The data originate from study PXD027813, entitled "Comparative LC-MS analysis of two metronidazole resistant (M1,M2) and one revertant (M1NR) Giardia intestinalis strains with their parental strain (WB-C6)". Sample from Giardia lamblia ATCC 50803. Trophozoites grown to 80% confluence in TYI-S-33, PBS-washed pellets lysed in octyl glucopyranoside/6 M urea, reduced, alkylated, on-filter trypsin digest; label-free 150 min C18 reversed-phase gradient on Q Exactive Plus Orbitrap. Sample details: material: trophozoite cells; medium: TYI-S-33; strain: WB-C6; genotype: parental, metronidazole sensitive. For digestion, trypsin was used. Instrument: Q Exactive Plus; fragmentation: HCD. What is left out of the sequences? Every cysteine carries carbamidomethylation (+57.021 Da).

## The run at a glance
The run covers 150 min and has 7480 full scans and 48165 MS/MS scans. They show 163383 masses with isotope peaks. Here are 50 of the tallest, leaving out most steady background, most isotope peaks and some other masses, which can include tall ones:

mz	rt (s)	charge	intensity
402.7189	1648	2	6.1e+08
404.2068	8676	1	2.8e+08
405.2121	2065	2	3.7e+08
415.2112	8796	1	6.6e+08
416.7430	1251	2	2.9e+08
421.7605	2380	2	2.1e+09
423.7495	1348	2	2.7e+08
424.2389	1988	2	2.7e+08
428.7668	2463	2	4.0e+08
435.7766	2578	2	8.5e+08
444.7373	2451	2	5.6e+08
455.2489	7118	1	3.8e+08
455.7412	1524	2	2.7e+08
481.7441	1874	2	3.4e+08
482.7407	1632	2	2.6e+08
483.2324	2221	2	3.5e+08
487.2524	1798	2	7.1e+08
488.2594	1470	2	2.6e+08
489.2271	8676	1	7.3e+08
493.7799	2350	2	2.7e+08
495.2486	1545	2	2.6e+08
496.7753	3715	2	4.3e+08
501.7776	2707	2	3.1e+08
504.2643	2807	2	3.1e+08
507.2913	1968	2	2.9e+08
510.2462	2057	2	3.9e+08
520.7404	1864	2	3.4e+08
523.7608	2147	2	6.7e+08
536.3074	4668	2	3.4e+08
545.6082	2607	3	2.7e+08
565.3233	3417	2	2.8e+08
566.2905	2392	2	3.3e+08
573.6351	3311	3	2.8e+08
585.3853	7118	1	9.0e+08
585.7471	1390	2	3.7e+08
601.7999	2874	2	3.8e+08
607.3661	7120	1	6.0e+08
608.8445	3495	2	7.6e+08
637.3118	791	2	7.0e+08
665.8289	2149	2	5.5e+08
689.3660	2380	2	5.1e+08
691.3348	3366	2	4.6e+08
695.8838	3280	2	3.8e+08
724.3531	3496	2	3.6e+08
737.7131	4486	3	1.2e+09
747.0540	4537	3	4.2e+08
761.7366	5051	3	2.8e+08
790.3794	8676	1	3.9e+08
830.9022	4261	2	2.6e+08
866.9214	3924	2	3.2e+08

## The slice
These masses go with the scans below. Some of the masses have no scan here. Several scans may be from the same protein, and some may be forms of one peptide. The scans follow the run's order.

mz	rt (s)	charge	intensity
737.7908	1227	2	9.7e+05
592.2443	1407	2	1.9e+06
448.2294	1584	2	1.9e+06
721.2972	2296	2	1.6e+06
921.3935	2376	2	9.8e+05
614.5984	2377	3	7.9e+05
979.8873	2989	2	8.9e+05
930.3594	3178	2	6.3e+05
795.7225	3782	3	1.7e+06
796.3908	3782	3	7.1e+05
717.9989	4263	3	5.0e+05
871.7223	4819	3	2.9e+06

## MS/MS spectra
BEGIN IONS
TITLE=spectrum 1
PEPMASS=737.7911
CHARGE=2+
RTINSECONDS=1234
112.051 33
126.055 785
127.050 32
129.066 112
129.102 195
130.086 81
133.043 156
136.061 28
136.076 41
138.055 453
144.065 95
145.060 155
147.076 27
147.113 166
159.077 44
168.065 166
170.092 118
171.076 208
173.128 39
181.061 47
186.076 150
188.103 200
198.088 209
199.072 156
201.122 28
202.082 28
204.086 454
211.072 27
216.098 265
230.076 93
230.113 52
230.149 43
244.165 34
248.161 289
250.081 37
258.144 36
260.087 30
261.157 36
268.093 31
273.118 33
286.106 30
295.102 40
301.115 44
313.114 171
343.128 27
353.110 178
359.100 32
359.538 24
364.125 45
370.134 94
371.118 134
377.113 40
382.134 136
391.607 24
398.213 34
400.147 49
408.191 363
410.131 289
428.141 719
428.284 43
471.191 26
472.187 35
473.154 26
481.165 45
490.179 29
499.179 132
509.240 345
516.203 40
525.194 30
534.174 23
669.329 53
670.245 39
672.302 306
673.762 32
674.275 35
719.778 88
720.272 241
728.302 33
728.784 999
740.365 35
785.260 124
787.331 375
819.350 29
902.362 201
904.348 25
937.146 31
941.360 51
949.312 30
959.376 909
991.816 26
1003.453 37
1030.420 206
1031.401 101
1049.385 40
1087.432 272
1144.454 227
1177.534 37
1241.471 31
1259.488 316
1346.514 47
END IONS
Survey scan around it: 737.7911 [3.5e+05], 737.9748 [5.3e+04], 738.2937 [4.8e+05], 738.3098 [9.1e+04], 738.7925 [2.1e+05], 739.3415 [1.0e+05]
Fragment matches: y1 +K 147.113 | y2 +T 248.161 | y3 +C 408.191 | y4 +T 509.240 | y5 +Y 672.302 | y6 +D 787.331 | y7 +D 902.362 | y8 +G 959.376 | y9 +A 1030.420 | y10 +G 1087.432 | y11 +G 1144.454 | y12 +N(+0.98) 1259.488 | y13 +S 1346.514 | y13^2 673.762 | b2 +QS 216.098 | b6 516.203 | y1-H2O 129.102 | y1-NH3 130.086 | y2-H2O 230.149 | y8-H2O 941.360 | y8-H2O^2 471.191 | y12-H2O 1241.471 | b2-H2O 198.088 | b2-NH3 199.072 | b3-H2O 313.114 | b4-H2O 370.134 | b4-NH3 371.118 | b5-NH3 428.141 | b6-NH3 499.179 | b8-H2O 670.245 | b9-H2O 785.260 | b10-NH3 949.312 | b11-H2O 1049.385 | a2 188.103 | prec-H2O^2 728.784 | internal-GA 129.066 | internal-N(+0.98)GG 230.076 | internal-SN(+0.98)G 260.087 | internal-N(+0.98)GGA 301.115 | immonium C(cam) 133.043 | immonium Y 136.076
Best hit: QSN(+0.98)GGAGDDYTCTK, almost certain
Protein: VSP (GL50803_00116477, A8BSC1)

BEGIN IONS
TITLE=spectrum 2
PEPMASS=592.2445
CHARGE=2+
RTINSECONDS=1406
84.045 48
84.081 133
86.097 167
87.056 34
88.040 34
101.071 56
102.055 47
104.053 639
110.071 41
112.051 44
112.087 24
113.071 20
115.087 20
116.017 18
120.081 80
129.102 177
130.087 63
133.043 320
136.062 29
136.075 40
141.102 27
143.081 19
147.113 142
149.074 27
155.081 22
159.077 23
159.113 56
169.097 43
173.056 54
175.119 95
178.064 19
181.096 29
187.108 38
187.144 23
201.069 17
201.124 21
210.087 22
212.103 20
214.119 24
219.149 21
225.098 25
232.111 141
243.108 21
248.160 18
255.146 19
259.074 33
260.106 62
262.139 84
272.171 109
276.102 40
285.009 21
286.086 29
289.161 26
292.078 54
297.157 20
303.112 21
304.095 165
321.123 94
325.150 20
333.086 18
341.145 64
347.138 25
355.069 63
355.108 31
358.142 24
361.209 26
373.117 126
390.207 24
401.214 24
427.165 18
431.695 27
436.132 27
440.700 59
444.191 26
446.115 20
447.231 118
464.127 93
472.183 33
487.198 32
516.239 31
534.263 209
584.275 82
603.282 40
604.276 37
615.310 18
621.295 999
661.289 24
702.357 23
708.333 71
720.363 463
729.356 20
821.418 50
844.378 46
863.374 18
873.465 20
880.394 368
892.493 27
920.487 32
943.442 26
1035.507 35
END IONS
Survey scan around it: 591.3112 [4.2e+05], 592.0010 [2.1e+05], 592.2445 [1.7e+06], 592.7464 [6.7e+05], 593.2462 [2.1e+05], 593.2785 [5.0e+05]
Fragment matches: y1 +R 175.119 | y2 +N 289.161 | y3 +T 390.207 | y4 +G 447.231 | y5 +S 534.263 | y6 +S 621.295 | y7 +V 720.363 | y8 +C 880.394 | y8^2 440.700 | b2 +DG 173.056 | b3 +M 304.095 | b4 +C 464.127 | y6-H2O 603.282 | y7-H2O 702.357 | y8-NH3 863.374 | y8-H2O^2 431.695 | b3-H2O 286.086 | b4-H2O 446.115 | a1 88.040 | a3 276.102 | a4 436.132 | internal-GT 159.077 | internal-VS-CO 159.113 | internal-VS-H2O 169.097 | internal-VS 187.108 | internal-CV-CO 232.111 | internal-CV 260.106 | internal-MC 292.078 | internal-CVS 347.138 | immonium N 87.056 | immonium M 104.053 | immonium R-NH3 112.087 | immonium C(cam) 133.043
Best hit: DGMCVSSGTNR, almost certain
Protein: VSP (GL50803_00116477, A8BSC1)
Probably mixed in: RYASTEIVDK, 2+, precursor 591.31. Ions: y1 147.113 | y2 262.139 | y3 361.209 | b6 708.333 | b7 821.418 | b8 920.487 | b9 1035.507

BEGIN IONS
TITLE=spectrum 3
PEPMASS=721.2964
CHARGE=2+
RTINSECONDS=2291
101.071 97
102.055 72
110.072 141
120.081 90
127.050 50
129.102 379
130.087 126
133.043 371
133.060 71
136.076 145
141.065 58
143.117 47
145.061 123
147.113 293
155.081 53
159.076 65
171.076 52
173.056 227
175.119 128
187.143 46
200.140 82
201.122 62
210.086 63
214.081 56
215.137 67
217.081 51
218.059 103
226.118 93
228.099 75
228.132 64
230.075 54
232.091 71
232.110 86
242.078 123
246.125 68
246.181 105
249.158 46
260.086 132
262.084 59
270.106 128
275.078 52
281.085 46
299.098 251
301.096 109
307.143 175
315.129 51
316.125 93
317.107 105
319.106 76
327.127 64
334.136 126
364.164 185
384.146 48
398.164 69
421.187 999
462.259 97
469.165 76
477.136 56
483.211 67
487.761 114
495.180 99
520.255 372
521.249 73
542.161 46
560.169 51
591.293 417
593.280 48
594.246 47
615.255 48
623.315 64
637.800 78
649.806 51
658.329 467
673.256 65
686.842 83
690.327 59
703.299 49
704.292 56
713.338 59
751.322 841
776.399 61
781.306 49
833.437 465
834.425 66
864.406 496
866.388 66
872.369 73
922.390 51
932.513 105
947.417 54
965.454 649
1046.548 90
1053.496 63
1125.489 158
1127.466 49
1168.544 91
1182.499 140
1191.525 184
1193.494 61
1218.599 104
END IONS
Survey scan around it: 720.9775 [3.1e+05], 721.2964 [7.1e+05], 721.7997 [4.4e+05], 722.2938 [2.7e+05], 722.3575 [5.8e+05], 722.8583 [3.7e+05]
Fragment matches: y1 +K 147.113 | y2 +C 307.143 | y3 +G 364.164 | y4 +G 421.187 | y5 +V 520.255 | y6 +A 591.293 | y7 +C 751.322 | y8 +L 864.406 | y9 +T 965.454 | y10 +C 1125.489 | y11 +G 1182.499 | b2 +DG 173.056 | b3 +S 260.086 | b4 +G 317.107 | b5 +C 477.136 | y1-H2O 129.102 | y1-NH3 130.087 | b3-H2O 242.078 | b4-H2O 299.098 | b7-H2O 673.256 | a2 145.061 | a3 232.091 | internal-TL-CO 187.143 | internal-TL 215.137 | internal-GC 218.059 | internal-AVG 228.132 | internal-CT 262.084 | internal-GCT-H2O 301.096 | internal-GCT 319.106 | immonium C(cam) 133.043
Best hit: DGSGCTLCAVGGCK, almost certain
Protein: VSP (GL50803_00116477, A8BSC1)

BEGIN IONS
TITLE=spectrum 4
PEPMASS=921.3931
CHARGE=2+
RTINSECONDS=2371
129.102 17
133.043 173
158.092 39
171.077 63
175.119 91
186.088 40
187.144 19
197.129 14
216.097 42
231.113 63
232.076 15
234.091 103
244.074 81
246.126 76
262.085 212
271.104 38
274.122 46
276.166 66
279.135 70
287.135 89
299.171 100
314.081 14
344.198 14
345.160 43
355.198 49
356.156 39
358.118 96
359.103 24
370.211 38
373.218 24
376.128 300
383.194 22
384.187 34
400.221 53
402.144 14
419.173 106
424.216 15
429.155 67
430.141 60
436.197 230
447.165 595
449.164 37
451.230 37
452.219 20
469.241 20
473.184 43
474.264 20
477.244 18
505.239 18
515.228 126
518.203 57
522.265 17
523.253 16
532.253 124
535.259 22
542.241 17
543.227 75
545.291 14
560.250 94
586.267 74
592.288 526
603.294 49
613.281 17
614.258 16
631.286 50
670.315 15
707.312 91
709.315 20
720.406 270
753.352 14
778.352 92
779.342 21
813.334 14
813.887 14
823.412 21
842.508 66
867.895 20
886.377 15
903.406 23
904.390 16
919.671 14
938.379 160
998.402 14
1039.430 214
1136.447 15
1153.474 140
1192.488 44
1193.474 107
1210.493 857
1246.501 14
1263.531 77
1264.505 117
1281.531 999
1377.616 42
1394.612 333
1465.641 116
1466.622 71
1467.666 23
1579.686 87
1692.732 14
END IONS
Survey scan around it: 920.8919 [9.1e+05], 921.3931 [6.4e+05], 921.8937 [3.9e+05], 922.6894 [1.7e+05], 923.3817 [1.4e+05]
Fragment matches: y1 +R 175.119 | y2 +T 276.166 | y3 +C 436.197 | y4 +V 535.259 | y5 +G 592.288 | y6 +D 707.312 | y7 +A 778.352 | y8 +C 938.379 | y9 +T 1039.430 | y10 +N 1153.474 | y11 +G 1210.493 | y12 +A 1281.531 | y13 +L 1394.612 | y14 +A 1465.641 | y15 +N 1579.686 | b2 +CT 262.085 | b3 +N 376.128 | b4 +A 447.165 | b5 +L 560.250 | b6 +A 631.286 | b9 +GNT 903.406 | y1-NH3 158.092 | y3-NH3 419.173 | y10-NH3 1136.447 | y11-H2O 1192.488 | y11-NH3 1193.474 | y12-H2O 1263.531 | y12-NH3 1264.505 | b2-H2O 244.074 | b3-H2O 358.118 | b3-NH3 359.103 | b4-H2O 429.155 | b4-NH3 430.141 | b5-H2O 542.241 | b5-NH3 543.227 | b6-H2O 613.281 | b6-NH3 614.258 | b9-NH3 886.377 | a1 133.043 | a2 234.091 | a5 532.253 | a6 603.294 | internal-NA 186.088 | internal-TN 216.097 | internal-CA 232.076 | internal-TNA 287.135 | internal-NAL 299.171 | internal-NALA 370.211 | internal-TNAL 400.221
Best hit: CTNALAGNTCADGVCTR with an M+1 precursor, almost certain
Protein: VSP (GL50803_00116477, A8BSC1)

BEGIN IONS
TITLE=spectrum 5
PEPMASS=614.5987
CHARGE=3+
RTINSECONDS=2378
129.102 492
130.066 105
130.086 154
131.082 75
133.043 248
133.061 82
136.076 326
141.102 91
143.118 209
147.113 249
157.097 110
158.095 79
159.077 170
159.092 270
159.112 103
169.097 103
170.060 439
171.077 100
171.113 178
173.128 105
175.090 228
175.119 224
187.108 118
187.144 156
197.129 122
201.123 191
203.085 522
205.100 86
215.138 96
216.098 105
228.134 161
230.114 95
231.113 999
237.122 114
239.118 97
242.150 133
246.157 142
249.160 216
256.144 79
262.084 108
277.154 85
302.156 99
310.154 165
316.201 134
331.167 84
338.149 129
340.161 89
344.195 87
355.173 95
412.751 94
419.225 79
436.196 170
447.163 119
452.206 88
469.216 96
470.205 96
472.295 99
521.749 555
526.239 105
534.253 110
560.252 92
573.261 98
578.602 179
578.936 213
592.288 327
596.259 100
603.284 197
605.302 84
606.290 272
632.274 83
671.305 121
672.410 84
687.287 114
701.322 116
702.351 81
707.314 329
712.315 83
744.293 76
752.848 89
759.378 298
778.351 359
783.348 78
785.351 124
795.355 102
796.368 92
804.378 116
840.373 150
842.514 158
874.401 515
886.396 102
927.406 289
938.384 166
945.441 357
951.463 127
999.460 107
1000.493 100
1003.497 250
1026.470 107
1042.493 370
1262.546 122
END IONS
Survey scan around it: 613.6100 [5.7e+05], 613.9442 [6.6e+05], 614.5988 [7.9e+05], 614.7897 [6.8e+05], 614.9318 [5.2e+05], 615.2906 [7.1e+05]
Fragment matches: y1 +R 175.119 | y3 +CT 436.196 | y5 +GV 592.288 | y6 +D 707.314 | y7 +A 778.351 | y8 +C 938.384 | b2 +CT 262.084 | b4 +NA 447.163 | b5 +L 560.252 | y1-NH3 158.095 | a1 133.043
Best hit: CTNALAGNTCADGVCTR with an M+1 precursor, highly likely
Protein: VSP (GL50803_00116477, A8BSC1)

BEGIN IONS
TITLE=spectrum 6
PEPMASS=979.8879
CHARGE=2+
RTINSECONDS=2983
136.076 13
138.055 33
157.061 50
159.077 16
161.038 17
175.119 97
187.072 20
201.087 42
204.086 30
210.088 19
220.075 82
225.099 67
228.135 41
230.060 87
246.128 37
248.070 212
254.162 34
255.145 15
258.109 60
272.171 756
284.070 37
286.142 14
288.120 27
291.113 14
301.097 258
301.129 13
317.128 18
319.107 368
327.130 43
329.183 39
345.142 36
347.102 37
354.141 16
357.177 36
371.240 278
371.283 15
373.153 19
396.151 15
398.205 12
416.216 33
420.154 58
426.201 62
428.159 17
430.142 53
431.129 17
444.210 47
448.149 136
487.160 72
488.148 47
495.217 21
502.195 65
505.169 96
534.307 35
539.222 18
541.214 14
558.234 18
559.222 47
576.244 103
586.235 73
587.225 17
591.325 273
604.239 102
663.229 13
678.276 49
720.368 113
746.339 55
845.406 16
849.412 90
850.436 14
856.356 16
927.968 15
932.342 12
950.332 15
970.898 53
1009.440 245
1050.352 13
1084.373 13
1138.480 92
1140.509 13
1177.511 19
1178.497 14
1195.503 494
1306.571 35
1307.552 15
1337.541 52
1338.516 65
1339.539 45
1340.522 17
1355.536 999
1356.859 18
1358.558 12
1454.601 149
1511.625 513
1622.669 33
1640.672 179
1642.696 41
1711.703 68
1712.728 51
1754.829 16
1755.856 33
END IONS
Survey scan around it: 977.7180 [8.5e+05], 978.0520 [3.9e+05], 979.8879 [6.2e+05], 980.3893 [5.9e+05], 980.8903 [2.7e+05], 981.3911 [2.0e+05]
Fragment matches: y1 +R 175.119 | y2 +P 272.171 | y3 +V 371.240 | y4 +Y 534.307 | y5 +G 591.325 | y6 +E 720.368 | y7 +E 849.412 | y8 +C 1009.440 | y9 +E 1138.480 | y10 +G 1195.503 | y11 +C 1355.536 | y11^2 678.276 | y12 +V 1454.601 | y13 +G 1511.625 | y14 +E 1640.672 | y15 +A 1711.703 | y15^2 856.356 | b2 +CS 248.070 | b3 +A 319.107 | b4 +E 448.149 | b5 +G 505.169 | b6 +V 604.239 | b9 +CGE 950.332 | y2-H2O 254.162 | y2-NH3 255.145 | y11-NH3 1338.516 | y14-H2O 1622.669 | b2-H2O 230.060 | b3-H2O 301.097 | b4-H2O 430.142 | b5-H2O 487.160 | a2 220.075 | a3 291.113 | a4 420.154 | a6 576.244 | internal-SA 159.077 | internal-EG 187.072 | internal-AE 201.087 | internal-AEG 258.109 | internal-EGV 286.142 | internal-SAE 288.120 | internal-GVC 317.128 | internal-SAEG 345.142 | internal-CGE 347.102 | internal-AEGV 357.177 | immonium Y 136.076
Best hit: CSAEGVCGECEEGYVPR, almost certain
Protein: VSP (GL50803_00116477, A8BSC1)

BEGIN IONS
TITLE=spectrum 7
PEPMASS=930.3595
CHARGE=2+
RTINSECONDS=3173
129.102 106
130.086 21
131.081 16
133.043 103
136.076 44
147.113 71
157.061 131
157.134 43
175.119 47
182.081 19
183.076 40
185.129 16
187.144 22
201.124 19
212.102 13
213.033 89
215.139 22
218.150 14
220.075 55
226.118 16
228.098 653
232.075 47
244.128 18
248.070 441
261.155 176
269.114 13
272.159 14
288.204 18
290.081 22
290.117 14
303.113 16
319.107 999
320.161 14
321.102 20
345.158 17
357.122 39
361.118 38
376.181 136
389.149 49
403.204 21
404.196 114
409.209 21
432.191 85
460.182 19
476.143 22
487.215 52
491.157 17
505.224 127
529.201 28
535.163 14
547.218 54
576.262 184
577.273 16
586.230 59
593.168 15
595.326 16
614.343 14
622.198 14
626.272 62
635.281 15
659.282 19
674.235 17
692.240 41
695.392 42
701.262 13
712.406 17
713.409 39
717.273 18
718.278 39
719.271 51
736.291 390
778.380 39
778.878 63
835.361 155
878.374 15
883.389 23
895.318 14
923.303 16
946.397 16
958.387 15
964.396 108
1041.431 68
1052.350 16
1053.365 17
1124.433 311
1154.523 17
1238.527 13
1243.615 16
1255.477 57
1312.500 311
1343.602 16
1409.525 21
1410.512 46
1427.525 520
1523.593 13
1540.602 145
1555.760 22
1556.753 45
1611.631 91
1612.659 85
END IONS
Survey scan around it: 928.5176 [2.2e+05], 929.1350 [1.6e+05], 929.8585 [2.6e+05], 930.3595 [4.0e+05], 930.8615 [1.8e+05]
Fragment matches: y1 +K 147.113 | y2 +N 261.155 | y3 +D 376.181 | y4 +E 505.224 | y5 +A 576.262 | y6 +C 736.291 | y7 +V 835.361 | y8 +E 964.396 | y9 +C 1124.433 | y10 +M 1255.477 | y11 +G 1312.500 | y12 +D 1427.525 | y13 +I 1540.602 | y14 +A 1611.631 | b2 +SC 248.070 | b3 +A 319.107 | b4 +I 432.191 | b5 +D 547.218 | b8 +GMC 895.318 | y1-H2O 129.102 | y1-NH3 130.086 | y2-NH3 244.128 | y4-H2O 487.215 | y6-H2O 718.278 | y6-NH3 719.271 | y8-H2O 946.397 | y12-H2O 1409.525 | y13-NH3 1523.593 | b5-H2O 529.201 | b6-H2O 586.230 | b7-H2O 717.273 | a2 220.075 | a4 404.196 | internal-AI-CO 157.134 | internal-AI 185.129 | internal-CA 232.075 | internal-CE 290.081 | internal-CAI 345.158 | internal-CAE 361.118 | internal-CEV 389.149 | internal-CAID 460.182 | internal-CAED 476.143 | immonium C(cam) 133.043
Best hit: SCAIDGMCEVCAEDNK with an M+1 precursor, almost certain
Protein: VSP (GL50803_00116477, A8BSC1)

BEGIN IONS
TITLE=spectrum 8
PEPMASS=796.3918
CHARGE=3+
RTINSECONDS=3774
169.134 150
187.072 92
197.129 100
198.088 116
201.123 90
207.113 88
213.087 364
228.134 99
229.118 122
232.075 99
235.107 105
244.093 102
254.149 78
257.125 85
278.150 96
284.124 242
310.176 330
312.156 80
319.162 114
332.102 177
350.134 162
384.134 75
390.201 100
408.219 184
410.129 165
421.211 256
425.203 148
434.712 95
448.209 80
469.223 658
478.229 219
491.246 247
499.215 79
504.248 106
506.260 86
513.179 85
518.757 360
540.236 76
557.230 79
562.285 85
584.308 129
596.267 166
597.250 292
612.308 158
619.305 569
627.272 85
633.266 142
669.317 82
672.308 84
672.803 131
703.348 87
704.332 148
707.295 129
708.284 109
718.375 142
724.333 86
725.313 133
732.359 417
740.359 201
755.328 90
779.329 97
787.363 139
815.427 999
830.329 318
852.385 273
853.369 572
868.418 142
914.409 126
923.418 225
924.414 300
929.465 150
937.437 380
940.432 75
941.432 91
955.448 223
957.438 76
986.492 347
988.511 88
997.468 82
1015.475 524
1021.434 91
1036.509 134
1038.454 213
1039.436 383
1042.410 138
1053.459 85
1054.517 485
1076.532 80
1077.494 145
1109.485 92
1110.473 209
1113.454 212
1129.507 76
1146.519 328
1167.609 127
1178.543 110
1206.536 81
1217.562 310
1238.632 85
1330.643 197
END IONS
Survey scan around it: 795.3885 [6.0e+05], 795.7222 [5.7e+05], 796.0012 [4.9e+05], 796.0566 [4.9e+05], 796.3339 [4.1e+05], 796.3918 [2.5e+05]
Fragment matches: y3 +GDK 319.162 | y4 +A 390.201 | y5 +T 491.246 | y6 +A 562.285 | y7 +G 619.305 | y8 +V 718.375 | y9 +P 815.427 | y9^2 408.219 | y10 +N 929.465 | y11 +G 986.492 | y12 +C 1146.519 | y13 +A 1217.562 | y14 +L 1330.643 | b7 612.308 | b8 +Q 740.359 | b9 +Q 868.418 | b10 +S 955.448 | b11 +V 1054.517 | b12 +L 1167.609 | b13 +A 1238.632 | y12-NH3 1129.507 | b10-H2O 937.437 | b11-H2O 1036.509 | a7 584.308 | internal-VGA 228.134 | internal-AGD 244.093 | internal-PVG 254.149 | internal-CGN 332.102 | internal-PGDSAA 499.215
Best hit: IPGDSAAQQSVLACGNPVGATAGDK with an M+3 precursor, almost certain
Protein: VSP (GL50803_00116477, A8BSC1)

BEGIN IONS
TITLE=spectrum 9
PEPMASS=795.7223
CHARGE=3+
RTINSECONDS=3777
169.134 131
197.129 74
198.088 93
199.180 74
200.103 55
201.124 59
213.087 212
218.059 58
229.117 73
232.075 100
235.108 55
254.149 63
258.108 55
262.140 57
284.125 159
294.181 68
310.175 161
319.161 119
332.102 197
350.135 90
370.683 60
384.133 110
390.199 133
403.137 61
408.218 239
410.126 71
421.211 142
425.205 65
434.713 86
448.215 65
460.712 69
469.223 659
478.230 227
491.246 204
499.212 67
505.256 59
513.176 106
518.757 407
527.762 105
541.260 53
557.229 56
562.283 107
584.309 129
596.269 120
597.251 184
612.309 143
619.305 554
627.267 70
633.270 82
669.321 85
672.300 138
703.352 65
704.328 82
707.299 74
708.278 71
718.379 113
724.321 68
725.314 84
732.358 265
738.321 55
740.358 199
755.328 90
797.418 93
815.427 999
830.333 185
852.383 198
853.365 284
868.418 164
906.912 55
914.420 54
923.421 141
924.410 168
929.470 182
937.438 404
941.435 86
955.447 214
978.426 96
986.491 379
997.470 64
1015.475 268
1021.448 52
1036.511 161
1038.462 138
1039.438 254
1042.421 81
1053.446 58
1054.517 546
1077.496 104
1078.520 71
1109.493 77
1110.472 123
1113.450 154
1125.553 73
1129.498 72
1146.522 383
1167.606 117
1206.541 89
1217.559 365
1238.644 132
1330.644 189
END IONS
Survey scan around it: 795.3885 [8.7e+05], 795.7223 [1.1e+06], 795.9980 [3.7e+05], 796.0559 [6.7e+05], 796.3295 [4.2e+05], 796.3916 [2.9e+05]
Fragment matches: y2 +DK 262.140 | y3 +G 319.161 | y4 +A 390.199 | y5 +T 491.246 | y6 +A 562.283 | y7 +G 619.305 | y8 +V 718.379 | y9 +P 815.427 | y9^2 408.218 | y10 +N 929.470 | y11 +G 986.491 | y12 +C 1146.522 | y13 +A 1217.559 | y14 +L 1330.644 | b6 541.260 | b8 +AQ 740.358 | b9 +Q 868.418 | b10 +S 955.447 | b11 +V 1054.517 | b12 +L 1167.606 | b13 +A 1238.644 | y9-H2O 797.418 | y12-NH3 1129.498 | b10-H2O 937.438 | b11-H2O 1036.511 | internal-PV-CO 169.134 | internal-PV 197.129 | internal-AQ 200.103 | internal-CG 218.059 | internal-AC 232.075 | internal-PVG 254.149 | internal-CGN 332.102 | internal-ACGN 403.137 | internal-PGDSAA 499.212
Best hit: IPGDSAAQQSVLACGNPVGATAGDK with an M+1 precursor, almost certain
Protein: VSP (GL50803_00116477, A8BSC1)

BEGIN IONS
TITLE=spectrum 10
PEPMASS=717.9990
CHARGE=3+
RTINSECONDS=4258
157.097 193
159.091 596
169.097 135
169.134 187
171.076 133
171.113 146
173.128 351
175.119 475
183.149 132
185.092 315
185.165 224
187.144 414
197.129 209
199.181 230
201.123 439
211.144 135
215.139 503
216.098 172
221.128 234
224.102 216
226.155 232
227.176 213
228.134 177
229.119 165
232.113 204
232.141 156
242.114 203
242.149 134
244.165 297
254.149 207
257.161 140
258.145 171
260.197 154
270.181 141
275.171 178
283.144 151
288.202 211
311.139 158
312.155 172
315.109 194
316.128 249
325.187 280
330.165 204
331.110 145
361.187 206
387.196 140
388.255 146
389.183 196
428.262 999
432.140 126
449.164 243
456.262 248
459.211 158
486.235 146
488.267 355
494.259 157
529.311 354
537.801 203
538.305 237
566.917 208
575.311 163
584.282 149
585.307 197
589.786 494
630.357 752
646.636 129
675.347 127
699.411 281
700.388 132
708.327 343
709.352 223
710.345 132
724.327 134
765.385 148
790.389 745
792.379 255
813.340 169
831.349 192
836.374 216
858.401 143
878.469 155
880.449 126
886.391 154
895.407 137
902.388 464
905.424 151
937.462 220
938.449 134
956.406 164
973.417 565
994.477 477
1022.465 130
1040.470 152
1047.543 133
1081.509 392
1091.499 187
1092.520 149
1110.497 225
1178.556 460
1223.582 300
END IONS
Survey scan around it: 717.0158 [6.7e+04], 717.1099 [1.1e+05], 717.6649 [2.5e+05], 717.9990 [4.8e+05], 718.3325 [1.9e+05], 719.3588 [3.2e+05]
Fragment matches: y1 +R 175.119 | y2 +G 232.141 | y4 +PV 428.262 | y5 +T 529.311 | y6 +T 630.357 | y7 +C 790.389 | y8 +F 937.462 | y9 +G 994.477 | y10 +S 1081.509 | y11 +P 1178.556 | y11^2 589.786 | y20^2 1040.470 | b2 +AP 169.097 | b6 584.282 | b8 +CS 831.349 | b9 +A 902.388 | b10 +A 973.417 | b8-H2O 813.340 | b10-NH3 956.406 | internal-PSG-H2O 224.102 | internal-PSG 242.114 | internal-PVG 254.149 | internal-PSGF 389.183
Best hit: APGNLMCSAAPSGFCTTPVGR with an M+1 precursor, almost certain
Protein: VSP (GL50803_00116477, A8BSC1)

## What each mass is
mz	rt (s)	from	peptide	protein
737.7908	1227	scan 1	QSN(+0.98)GGAGDDYTCTK	VSP (A8BSC1)
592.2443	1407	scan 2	DGMCVSSGTNR	VSP (A8BSC1)
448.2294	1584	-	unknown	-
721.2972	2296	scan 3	DGSGCTLCAVGGCK	VSP (A8BSC1)
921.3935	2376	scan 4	CTNALAGNTCADGVCTR with an M+1 precursor	VSP (A8BSC1)
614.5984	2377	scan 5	CTNALAGNTCADGVCTR with an M+1 precursor	VSP (A8BSC1)
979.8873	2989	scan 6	CSAEGVCGECEEGYVPR	VSP (A8BSC1)
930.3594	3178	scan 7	SCAIDGMCEVCAEDNK with an M+1 precursor	VSP (A8BSC1)
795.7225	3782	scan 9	IPGDSAAQQSVLACGNPVGATAGDK with an M+1 precursor	VSP (A8BSC1)
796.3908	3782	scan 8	IPGDSAAQQSVLACGNPVGATAGDK with an M+3 precursor	VSP (A8BSC1)
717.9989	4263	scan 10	APGNLMCSAAPSGFCTTPVGR with an M+1 precursor	VSP (A8BSC1)
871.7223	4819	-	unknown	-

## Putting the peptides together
- Scans 1, 2, 3, 4, 5, 6, 7, 8, 9 and 10: 8 peptides of VSP (GL50803_00116477, A8BSC1). These scans cover residues 423-436, 481-497, 515-535, 539-563, 602-631 and 685-712 of its 748 residues.